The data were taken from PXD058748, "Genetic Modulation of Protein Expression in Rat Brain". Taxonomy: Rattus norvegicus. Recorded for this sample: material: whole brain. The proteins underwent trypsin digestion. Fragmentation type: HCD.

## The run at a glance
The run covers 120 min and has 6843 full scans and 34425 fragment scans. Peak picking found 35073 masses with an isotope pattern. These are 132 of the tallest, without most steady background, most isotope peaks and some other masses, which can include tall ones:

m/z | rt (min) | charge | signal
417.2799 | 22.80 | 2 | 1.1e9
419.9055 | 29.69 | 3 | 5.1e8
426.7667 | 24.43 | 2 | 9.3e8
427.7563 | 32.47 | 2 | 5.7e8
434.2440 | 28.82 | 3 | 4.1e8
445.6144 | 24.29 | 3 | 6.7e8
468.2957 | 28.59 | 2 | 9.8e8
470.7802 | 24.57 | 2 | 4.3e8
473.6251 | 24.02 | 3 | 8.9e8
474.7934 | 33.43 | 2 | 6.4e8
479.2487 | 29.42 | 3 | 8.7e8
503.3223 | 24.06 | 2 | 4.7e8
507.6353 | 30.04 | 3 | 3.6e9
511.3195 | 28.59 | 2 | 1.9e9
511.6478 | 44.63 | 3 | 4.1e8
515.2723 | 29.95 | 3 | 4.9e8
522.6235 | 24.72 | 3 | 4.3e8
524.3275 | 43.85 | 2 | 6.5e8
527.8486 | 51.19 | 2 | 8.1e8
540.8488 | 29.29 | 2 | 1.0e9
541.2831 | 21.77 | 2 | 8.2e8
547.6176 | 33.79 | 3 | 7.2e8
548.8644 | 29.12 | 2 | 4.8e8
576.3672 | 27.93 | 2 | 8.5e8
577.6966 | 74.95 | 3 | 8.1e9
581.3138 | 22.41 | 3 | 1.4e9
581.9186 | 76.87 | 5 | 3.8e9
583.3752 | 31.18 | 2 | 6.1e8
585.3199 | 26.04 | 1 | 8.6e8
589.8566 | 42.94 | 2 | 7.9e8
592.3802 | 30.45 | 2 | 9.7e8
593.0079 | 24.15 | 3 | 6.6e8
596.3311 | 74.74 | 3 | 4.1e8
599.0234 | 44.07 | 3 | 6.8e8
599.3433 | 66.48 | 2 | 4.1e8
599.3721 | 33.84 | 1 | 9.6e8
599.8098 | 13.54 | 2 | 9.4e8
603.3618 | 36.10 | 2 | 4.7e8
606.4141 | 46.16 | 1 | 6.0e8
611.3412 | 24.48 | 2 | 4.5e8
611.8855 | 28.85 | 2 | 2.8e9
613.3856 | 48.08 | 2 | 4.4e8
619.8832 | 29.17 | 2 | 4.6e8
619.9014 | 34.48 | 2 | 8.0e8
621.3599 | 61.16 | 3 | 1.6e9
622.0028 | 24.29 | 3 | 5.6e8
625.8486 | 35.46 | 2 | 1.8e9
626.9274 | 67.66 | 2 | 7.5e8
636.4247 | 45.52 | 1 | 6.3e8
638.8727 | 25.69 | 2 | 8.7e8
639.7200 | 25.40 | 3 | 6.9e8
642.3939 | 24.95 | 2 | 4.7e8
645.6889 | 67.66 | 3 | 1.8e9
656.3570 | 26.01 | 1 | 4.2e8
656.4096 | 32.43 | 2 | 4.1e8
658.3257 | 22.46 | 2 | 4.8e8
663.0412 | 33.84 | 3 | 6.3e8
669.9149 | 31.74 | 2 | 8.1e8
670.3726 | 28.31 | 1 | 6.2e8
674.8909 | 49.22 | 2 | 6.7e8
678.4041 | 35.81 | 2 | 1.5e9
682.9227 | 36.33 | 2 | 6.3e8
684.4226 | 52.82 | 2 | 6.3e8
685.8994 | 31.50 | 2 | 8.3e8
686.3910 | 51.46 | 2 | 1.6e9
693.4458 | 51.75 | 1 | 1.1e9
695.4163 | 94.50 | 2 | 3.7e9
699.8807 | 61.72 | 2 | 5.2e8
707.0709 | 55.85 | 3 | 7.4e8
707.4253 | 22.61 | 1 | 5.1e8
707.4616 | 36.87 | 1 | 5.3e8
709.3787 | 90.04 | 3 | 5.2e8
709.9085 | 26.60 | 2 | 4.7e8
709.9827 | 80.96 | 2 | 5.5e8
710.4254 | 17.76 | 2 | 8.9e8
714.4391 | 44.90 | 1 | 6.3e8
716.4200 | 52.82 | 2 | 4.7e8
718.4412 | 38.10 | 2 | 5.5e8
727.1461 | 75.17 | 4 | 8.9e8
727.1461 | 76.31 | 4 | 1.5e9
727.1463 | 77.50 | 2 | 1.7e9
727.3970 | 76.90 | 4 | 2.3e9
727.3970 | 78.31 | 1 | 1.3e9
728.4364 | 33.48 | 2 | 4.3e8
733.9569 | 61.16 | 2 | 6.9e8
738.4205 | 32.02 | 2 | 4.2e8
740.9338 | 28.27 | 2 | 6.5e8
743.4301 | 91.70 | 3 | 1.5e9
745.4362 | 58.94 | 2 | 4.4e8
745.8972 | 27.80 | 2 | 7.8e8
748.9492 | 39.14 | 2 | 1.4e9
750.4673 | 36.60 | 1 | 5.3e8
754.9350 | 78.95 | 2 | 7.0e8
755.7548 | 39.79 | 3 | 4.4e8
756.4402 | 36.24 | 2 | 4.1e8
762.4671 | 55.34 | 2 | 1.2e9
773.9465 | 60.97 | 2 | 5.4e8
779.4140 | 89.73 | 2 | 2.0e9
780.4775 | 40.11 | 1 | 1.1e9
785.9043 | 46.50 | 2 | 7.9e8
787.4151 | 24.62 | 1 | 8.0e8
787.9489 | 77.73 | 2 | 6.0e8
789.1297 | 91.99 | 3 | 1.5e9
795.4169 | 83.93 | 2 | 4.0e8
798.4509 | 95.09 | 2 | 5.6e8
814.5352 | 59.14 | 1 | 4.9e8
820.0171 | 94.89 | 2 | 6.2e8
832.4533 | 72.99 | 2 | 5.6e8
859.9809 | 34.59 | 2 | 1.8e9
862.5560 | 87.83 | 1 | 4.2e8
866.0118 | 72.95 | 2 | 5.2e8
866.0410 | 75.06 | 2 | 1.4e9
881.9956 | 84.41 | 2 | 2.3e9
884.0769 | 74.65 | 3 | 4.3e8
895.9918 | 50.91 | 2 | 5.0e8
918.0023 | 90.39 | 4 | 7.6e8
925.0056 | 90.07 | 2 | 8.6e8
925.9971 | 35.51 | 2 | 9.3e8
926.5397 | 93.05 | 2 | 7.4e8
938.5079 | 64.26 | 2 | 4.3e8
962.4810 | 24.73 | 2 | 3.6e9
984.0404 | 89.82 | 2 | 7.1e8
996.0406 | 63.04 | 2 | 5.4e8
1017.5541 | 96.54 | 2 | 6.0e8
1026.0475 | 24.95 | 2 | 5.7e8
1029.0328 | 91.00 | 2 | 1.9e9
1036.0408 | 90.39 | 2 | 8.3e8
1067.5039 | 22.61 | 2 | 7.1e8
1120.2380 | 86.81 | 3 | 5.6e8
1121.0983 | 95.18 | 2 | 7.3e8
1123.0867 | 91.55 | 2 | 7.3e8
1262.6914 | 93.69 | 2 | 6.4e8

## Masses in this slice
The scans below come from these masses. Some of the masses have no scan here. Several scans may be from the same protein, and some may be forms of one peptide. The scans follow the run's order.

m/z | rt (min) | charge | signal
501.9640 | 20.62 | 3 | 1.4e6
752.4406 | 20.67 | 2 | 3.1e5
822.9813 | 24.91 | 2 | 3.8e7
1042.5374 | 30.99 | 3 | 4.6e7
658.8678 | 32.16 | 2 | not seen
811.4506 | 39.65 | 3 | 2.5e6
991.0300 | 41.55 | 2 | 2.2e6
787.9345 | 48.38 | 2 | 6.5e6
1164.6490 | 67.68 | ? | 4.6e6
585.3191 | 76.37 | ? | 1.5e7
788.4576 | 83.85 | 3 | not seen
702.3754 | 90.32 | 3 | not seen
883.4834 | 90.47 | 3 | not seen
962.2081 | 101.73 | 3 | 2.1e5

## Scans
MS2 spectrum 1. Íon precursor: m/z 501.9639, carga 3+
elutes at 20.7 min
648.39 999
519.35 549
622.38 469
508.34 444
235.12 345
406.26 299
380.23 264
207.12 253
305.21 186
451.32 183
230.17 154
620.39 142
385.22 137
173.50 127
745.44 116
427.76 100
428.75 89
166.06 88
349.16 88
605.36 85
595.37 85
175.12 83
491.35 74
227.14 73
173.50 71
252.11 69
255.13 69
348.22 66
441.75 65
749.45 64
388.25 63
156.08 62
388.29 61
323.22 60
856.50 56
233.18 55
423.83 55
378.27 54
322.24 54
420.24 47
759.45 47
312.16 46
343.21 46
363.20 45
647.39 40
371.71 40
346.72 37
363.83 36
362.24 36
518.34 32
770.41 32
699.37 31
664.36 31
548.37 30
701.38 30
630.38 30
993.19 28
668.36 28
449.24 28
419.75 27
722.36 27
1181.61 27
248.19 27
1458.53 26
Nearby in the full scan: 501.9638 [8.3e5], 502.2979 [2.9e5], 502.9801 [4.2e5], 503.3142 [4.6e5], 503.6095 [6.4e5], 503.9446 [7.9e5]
Explained peaks: 451.32 is y(1); 508.34 is y(2); 622.38 is y(3); 759.45 is y(4); 380.23 is y(4)++; 856.50 is y(5); 428.75 is y(5)++; 406.26 is b(1); 519.35 is b(2); 648.39 is b(3); 745.44 is b(4); 441.75 is b(5)++; 605.36 is y(3)-NH3; 371.71 is y(4)-NH3++; 420.24 is y(5)-NH3++; 630.38 is b(3)-H2O; 378.27 is a(1); 491.35 is a(2); 620.39 is a(3); 207.12 is PH-CO internal; 235.12 is PH internal; 252.11 is HN internal; 349.16 is PHN internal; 305.21 is intact tag
First choice: (tmtpro)-TLEPHNGK(tmtpro)
Confidence: confident, 99%
Source protein: Tyrosine-protein phosphatase non-receptor type 1 (Ptpn1, P20417)

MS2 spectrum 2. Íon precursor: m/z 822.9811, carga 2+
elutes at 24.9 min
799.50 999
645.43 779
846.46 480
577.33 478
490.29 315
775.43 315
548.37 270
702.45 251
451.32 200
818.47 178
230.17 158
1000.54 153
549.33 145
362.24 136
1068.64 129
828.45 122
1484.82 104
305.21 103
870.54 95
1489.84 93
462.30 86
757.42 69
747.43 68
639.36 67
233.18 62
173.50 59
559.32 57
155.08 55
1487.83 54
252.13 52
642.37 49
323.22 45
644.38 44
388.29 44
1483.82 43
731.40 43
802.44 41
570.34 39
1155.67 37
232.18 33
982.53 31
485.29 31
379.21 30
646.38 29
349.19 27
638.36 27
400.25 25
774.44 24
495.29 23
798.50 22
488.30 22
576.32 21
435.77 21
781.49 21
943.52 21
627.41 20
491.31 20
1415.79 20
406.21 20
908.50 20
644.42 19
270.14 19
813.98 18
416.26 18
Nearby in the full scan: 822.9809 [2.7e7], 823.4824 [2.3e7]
Explained peaks: 451.32 is y(1); 548.37 is y(2); 645.43 is y(3); 702.45 is y(4); 799.50 is y(5); 400.25 is y(5)++; 870.54 is y(6); 435.77 is y(6)++; 1068.64 is y(8); 1155.67 is y(9); 362.24 is b(1); 490.29 is b(2); 577.33 is b(3); 775.43 is b(5); 846.46 is b(6); 943.52 is b(7); 1000.54 is b(8); 627.41 is y(3)-H2O; 559.32 is b(3)-H2O; 757.42 is b(5)-H2O; 828.45 is b(6)-H2O; 982.53 is b(8)-H2O; 462.30 is a(2); 549.33 is a(3); 747.43 is a(5); 818.47 is a(6); 813.98 is parent-H2O++; 155.08 is PG internal; 252.13 is PGP internal; 270.14 is PTA internal; 349.19 is PGPP internal; 305.21 is intact tag
First choice: (tmtpro)-GQSPTAPGPPK(tmtpro)
Confidence: confident, 99%
Source protein: Microtubule-associated protein 6 (Map6, Q63560)

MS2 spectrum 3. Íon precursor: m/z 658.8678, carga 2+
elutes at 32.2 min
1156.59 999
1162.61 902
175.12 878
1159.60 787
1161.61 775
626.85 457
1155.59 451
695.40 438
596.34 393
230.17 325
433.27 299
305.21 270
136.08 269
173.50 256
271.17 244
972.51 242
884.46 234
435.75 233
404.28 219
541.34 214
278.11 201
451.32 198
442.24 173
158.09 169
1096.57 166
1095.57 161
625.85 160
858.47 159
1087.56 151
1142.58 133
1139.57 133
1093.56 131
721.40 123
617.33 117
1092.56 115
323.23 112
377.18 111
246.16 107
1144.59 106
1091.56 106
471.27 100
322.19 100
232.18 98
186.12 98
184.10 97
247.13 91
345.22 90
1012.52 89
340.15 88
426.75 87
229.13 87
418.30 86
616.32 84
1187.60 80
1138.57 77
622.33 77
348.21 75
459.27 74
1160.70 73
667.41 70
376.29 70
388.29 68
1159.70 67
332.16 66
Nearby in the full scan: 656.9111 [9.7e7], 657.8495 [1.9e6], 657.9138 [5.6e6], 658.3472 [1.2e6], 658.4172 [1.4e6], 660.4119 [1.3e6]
Explained peaks: 175.12 is y(1); 246.16 is y(2); 345.22 is y(3); 459.27 is y(4); 622.33 is y(5); 721.40 is y(6); 884.46 is y(7); 433.27 is b(1); 596.34 is b(2); 695.40 is b(3); 858.47 is b(4); 972.51 is b(5); 158.09 is y(1)-NH3; 229.13 is y(2)-NH3; 442.24 is y(4)-NH3; 667.41 is a(3); 377.18 is VYN internal; 136.08 is Y immonium; 305.21 is intact tag
First choice: (tmtpro)-QYVYNVAR
Confidence: confident, 99%
Source protein: Isovaleryl-CoA dehydrogenase, mitochondrial (Ivd, P12007)

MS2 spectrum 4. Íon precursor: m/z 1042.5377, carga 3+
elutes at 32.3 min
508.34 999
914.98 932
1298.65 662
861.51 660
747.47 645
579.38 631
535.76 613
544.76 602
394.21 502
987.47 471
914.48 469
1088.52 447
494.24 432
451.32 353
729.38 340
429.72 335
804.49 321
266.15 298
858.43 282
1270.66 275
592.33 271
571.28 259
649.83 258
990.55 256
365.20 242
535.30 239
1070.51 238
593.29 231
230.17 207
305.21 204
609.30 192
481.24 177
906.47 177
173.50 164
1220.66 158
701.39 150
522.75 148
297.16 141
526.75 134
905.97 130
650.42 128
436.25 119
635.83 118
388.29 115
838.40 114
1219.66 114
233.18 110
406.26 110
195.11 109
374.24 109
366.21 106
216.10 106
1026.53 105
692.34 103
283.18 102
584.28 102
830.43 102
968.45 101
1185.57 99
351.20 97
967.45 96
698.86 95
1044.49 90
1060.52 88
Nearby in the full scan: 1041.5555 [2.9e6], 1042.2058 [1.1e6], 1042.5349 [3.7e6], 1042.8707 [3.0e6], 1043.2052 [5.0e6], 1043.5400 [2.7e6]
Explained peaks: 451.32 is y(1); 508.34 is y(2); 579.38 is y(3); 650.42 is y(4); 747.47 is y(5); 374.24 is y(5)++; 804.49 is y(6); 861.51 is y(7); 990.55 is y(8); 1219.66 is y(10); 914.48 is y(16)++; 406.26 is b(1); 535.30 is b(2); 592.33 is b(3); 729.38 is b(4); 365.20 is b(4)++; 858.43 is b(5); 429.72 is b(5)++; 987.47 is b(6); 494.24 is b(6)++; 1088.52 is b(7); 544.76 is b(7)++; 1185.57 is b(8); 593.29 is b(8)++; 1298.65 is b(9); 649.83 is b(9)++; 905.97 is y(16)-NH3++; 1070.51 is b(7)-H2O; 535.76 is b(7)-H2O++; 584.28 is b(8)-H2O++; 701.39 is a(4); 830.43 is a(5); 1060.52 is a(7); 1270.66 is a(9); 195.11 is PP internal; 216.10 is QS internal; 266.15 is PPA internal; 297.16 is PAQ internal; 394.21 is PPAQ internal; 481.24 is PPAQS internal; 609.30 is PPAQSQ internal; 305.21 is intact tag; 906.47 is y(16)-NH3++ iso1; 914.98 is y(16)++ iso1; 1220.66 is y(10) iso1
First choice: (tmtpro)-TEGHEETPLPPAQSQTQEGGPAAGK(tmtpro)
Confidence: confident, 99%
Source protein: Microtubule-associated protein 6 (Map6, Q63560)

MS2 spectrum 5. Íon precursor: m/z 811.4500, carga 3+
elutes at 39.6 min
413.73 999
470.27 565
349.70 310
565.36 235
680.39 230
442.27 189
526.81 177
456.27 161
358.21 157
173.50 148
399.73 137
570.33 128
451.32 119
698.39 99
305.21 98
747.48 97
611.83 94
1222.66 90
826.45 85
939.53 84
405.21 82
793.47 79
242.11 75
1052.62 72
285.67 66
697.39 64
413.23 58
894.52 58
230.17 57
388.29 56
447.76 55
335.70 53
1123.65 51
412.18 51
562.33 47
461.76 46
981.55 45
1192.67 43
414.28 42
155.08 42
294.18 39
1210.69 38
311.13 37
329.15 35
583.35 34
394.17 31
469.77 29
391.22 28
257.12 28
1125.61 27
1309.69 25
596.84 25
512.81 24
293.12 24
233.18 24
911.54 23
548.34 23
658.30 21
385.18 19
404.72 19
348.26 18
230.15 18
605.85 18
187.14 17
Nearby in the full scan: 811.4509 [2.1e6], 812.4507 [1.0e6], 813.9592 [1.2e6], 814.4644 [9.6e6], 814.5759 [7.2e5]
Explained peaks: 451.32 is y(1); 565.36 is y(2); 680.39 is y(3); 793.47 is y(4); 894.52 is y(5); 447.76 is y(5)++; 981.55 is y(6); 1125.61 is y(8); 1222.66 is y(9); 611.83 is y(9)++; 1309.69 is y(10); 442.27 is b(1); 570.33 is b(2); 285.67 is b(2)++; 698.39 is b(3); 349.70 is b(3)++; 826.45 is b(4); 413.73 is b(4)++; 939.53 is b(5); 470.27 is b(5)++; 1052.62 is b(6); 526.81 is b(6)++; 1123.65 is b(7); 562.33 is b(7)++; 1210.69 is b(8); 605.85 is b(8)++; 548.34 is y(2)-NH3; 404.72 is b(4)-H2O++; 405.21 is b(4)-NH3++; 461.76 is b(5)-NH3++; 1192.67 is b(8)-H2O; 596.84 is b(8)-H2O++; 414.28 is a(1); 911.54 is a(5); 155.08 is PG internal; 242.11 is SPG internal; 257.12 is QQ internal; 329.15 is SPGS internal; 385.18 is QQQ internal; 305.21 is intact tag
First choice: (tmtpro)-HQQQLLASPGSSTIDNK(tmtpro)
Confidence: confident, 99%
Source protein: Exportin-4 (Xpo4, A0ABK0LER7)

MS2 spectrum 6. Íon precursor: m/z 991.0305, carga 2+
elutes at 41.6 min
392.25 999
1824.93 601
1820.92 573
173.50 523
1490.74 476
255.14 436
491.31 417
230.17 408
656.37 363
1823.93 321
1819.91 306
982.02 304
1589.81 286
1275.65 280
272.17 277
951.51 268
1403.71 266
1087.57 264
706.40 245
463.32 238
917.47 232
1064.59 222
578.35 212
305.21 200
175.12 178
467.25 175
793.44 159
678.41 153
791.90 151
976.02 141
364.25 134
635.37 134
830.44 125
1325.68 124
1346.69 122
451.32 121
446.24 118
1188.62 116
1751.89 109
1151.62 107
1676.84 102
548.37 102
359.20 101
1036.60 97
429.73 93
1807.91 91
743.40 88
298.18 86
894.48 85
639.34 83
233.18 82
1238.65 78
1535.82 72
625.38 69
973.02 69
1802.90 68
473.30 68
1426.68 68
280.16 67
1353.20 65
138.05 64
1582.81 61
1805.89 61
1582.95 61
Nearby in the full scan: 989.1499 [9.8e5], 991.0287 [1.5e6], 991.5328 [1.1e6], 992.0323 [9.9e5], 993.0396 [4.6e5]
Explained peaks: 175.12 is y(1); 272.17 is y(2); 359.20 is y(3); 446.24 is y(4); 656.37 is y(6); 743.40 is y(7); 830.44 is y(8); 917.47 is y(9); 1087.57 is y(11); 1188.62 is y(12); 1275.65 is y(13); 1346.69 is y(14); 1403.71 is y(15); 1490.74 is y(16); 1589.81 is y(17); 392.25 is b(1); 491.31 is b(2); 578.35 is b(3); 635.37 is b(4); 706.40 is b(5); 793.44 is b(6); 894.48 is b(7); 951.51 is b(8); 1064.59 is b(9); 1151.62 is b(10); 1238.65 is b(11); 1325.68 is b(12); 1535.82 is b(14); 255.14 is y(2)-NH3; 639.34 is y(6)-NH3; 473.30 is b(2)-H2O; 364.25 is a(1); 463.32 is a(2); 678.41 is a(5); 1036.60 is a(9); 982.02 is parent-H2O++; 280.16 is SPL-H2O internal; 298.18 is SPL internal; 305.21 is intact tag
First choice: (tmtpro)-SVSGASTGLSSSPLSSPR
Confidence: confident, 99%
Source protein: Serine/threonine-protein kinase BRSK1 (Brsk1, B2DD29)

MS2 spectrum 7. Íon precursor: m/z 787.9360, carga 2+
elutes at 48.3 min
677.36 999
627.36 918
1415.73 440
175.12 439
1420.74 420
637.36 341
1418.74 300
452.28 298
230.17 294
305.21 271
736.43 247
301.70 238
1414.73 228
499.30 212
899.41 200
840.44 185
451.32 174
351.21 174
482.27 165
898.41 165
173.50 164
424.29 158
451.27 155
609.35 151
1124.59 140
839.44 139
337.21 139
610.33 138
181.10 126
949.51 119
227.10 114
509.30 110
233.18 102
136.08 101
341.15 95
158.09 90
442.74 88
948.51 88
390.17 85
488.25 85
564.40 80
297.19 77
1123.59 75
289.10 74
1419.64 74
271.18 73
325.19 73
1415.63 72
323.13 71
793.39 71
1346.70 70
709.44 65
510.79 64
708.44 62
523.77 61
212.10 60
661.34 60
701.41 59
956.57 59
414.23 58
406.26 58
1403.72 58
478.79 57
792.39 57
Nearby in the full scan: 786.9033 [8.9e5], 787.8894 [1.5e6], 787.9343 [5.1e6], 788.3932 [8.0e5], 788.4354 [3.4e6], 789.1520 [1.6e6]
Explained peaks: 175.12 is y(1); 499.30 is y(5); 627.36 is y(6); 839.44 is y(8); 1123.59 is y(11); 452.28 is b(1); 509.30 is b(2); 637.36 is b(3); 736.43 is b(4); 948.51 is b(6); 158.09 is y(1)-NH3; 271.18 is y(2)-NH3; 482.27 is y(5)-NH3; 610.33 is y(6)-NH3; 424.29 is a(1); 708.44 is a(4); 212.10 is PGG internal; 325.19 is QVP internal; 341.15 is PDQ internal; 305.21 is intact tag
First choice: (tmtpro)-FGQVPDQPGGLR
Confidence: confident, 99%
Source protein: Guanine nucleotide-exchange factor SEC12 (Preb, Q9WTV0)
Likely co-fragmented peptide: (tmtpro)-FSEDDPEYLR/2 at m/z 787.89, with 451.27 is y(3); 677.36 is y(5); 792.39 is y(6); 898.41 is b(5)

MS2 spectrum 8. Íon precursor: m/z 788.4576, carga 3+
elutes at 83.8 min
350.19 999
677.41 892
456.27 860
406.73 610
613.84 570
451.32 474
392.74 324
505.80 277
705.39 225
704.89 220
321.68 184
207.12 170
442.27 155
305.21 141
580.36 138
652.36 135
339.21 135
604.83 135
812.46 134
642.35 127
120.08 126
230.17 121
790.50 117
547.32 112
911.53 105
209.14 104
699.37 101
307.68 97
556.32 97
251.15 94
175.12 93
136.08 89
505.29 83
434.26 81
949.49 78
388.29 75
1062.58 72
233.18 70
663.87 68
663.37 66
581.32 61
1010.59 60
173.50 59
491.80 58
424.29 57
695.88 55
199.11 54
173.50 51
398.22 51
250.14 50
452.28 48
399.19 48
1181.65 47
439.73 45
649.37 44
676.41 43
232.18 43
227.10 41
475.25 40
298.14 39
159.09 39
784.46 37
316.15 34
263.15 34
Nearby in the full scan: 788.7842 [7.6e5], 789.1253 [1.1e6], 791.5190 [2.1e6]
Explained peaks: 451.32 is y(1); 580.36 is y(2); 677.41 is y(3); 339.21 is y(3)++; 790.50 is y(4); 434.26 is b(1); 505.29 is b(2); 642.35 is b(3); 321.68 is b(3)++; 699.37 is b(4); 350.19 is b(4)++; 812.46 is b(5); 406.73 is b(5)++; 911.53 is b(6); 456.27 is b(6)++; 1010.59 is b(7); 505.80 is b(7)++; 556.32 is b(8)++; 613.84 is b(9)++; 663.37 is b(10)++; 547.32 is b(8)-H2O++; 604.83 is b(9)-H2O++; 704.89 is b(11)-H2O++; 784.46 is a(5); 199.11 is PE-CO internal; 227.10 is PE internal; 298.14 is VTD-H2O internal; 316.15 is VTD internal; 120.08 is F immonium; 305.21 is intact tag; 663.87 is b(10)++ iso1; 705.39 is b(11)-H2O++ iso1
First choice: (tmtpro)-EAHGIVVTDVTFLPEK(tmtpro)
Confidence: probable, 90%
Source protein: Guanine nucleotide-exchange factor SEC12 (Preb, Q9WTV0)

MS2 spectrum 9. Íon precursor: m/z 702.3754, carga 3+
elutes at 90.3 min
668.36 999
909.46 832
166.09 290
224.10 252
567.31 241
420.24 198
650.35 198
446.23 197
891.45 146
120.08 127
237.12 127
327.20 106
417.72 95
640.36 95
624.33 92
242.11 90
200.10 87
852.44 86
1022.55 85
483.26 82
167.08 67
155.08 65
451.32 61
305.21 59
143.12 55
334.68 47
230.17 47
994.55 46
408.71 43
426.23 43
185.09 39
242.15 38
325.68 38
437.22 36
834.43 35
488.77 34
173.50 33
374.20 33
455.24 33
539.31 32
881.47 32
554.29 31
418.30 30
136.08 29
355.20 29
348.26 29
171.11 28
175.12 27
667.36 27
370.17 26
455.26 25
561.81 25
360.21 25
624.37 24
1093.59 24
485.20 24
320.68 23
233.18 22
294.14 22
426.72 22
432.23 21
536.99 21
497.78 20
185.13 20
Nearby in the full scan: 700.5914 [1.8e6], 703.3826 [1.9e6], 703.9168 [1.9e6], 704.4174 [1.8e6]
Explained peaks: no assignments
First choice: no reliable match

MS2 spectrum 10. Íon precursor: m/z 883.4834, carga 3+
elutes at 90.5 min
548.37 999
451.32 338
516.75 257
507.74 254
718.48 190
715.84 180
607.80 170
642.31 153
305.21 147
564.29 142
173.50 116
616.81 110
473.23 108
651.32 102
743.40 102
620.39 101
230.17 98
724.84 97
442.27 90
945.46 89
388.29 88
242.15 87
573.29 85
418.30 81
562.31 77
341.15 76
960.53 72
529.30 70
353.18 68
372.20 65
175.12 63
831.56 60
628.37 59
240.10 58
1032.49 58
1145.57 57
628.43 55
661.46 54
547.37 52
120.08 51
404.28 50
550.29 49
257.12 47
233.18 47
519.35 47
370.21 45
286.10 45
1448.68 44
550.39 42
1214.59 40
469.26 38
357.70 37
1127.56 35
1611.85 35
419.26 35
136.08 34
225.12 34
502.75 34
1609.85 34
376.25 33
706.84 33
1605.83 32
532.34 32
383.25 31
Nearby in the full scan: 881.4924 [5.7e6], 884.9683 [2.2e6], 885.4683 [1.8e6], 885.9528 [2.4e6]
Explained peaks: 451.32 is y(1); 548.37 is y(2); 661.46 is y(3); 718.48 is y(4); 831.56 is y(5); 442.27 is b(1); 529.30 is b(2); 628.37 is b(3); 743.40 is b(4); 372.20 is b(4)++; 945.46 is b(6); 473.23 is b(6)++; 1032.49 is b(7); 516.75 is b(7)++; 1145.57 is b(8); 573.29 is b(8)++; 616.81 is b(9)++; 1448.68 is b(11); 724.84 is b(11)++; 507.74 is b(7)-H2O++; 1127.56 is b(8)-H2O; 564.29 is b(8)-H2O++; 1214.59 is b(9)-H2O; 607.80 is b(9)-H2O++; 651.32 is b(10)-H2O++; 715.84 is b(11)-H2O++; 242.15 is LQ internal; 257.12 is QQ internal; 370.21 is LQQ internal; 305.21 is intact tag
First choice: (tmtpro)-HSVDSDSLSSELQQLGLPK(tmtpro)
Confidence: confident, 99%
Source protein: COMM domain containing 4 (Commd4, A0A8I5ZSV2)

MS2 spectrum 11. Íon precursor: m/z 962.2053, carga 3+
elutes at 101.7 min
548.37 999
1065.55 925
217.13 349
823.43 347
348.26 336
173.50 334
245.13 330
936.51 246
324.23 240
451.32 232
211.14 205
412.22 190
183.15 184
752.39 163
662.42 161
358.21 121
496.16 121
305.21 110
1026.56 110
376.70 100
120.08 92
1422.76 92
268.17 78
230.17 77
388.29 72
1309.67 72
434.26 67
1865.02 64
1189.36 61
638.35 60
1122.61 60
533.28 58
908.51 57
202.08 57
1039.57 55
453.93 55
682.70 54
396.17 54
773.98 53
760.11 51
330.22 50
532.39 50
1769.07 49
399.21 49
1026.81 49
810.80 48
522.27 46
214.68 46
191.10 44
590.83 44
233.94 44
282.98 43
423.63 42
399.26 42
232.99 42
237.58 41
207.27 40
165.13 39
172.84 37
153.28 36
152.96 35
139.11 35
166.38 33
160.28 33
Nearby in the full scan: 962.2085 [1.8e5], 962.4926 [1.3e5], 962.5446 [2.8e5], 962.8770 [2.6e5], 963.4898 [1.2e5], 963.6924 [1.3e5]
Explained peaks: 451.32 is y(1); 548.37 is y(2); 662.42 is y(3); 1026.56 is y(6); 434.26 is b(1); 638.35 is b(3); 752.39 is b(4); 823.43 is b(5); 936.51 is b(6); 1065.55 is b(7); 1309.67 is b(9); 1422.76 is b(10); 1122.61 is y(7)-NH3; 908.51 is a(6); 183.15 is LP-CO internal; 202.08 is SN internal; 211.14 is LP internal; 217.13 is PF-CO internal; 245.13 is PF internal; 324.23 is LPI internal; 358.21 is PFL internal; 120.08 is F immonium; 305.21 is intact tag
First choice: (tmtpro)-EGFNALEPFLPILISNYNPK(tmtpro)
Confidence: confident, 99%
Source protein: Small ribosomal subunit protein mS29 (Dap3, A0A0G2K264)

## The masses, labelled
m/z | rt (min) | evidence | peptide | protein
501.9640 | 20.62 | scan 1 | (tmtpro)-TLEPHNGK(tmtpro) | Ptpn1
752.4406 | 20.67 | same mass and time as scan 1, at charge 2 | (tmtpro)-TLEPHNGK(tmtpro) | Ptpn1
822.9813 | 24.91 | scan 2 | (tmtpro)-GQSPTAPGPPK(tmtpro) | Map6
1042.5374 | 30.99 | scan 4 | (tmtpro)-TEGHEETPLPPAQSQTQEGGPAAGK(tmtpro) | Map6
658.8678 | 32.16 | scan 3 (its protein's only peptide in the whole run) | (tmtpro)-QYVYNVAR | Ivd (rests on one peptide)
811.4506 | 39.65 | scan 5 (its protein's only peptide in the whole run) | (tmtpro)-HQQQLLASPGSSTIDNK(tmtpro) | Xpo4 (rests on one peptide)
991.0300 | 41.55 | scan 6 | (tmtpro)-SVSGASTGLSSSPLSSPR | Brsk1
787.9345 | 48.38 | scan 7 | (tmtpro)-FGQVPDQPGGLR | Preb
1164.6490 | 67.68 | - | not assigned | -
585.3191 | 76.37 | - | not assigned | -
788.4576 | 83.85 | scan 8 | (tmtpro)-EAHGIVVTDVTFLPEK(tmtpro) | Preb
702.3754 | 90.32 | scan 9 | not assigned | -
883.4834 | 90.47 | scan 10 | (tmtpro)-HSVDSDSLSSELQQLGLPK(tmtpro) | Commd4
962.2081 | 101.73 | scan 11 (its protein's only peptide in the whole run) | (tmtpro)-EGFNALEPFLPILISNYNPK(tmtpro) | Dap3 (rests on one peptide)

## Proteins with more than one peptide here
- Scans 2 and 4: 2 peptides of Microtubule-associated protein 6 (Map6, Q63560). These scans cover residues 340-364 and 679-689 of its 952 residues.
- Scans 7 and 8: 2 peptides of Guanine nucleotide-exchange factor SEC12 (Preb, Q9WTV0). These scans cover residues 252-263 and 340-355 of its 417 residues.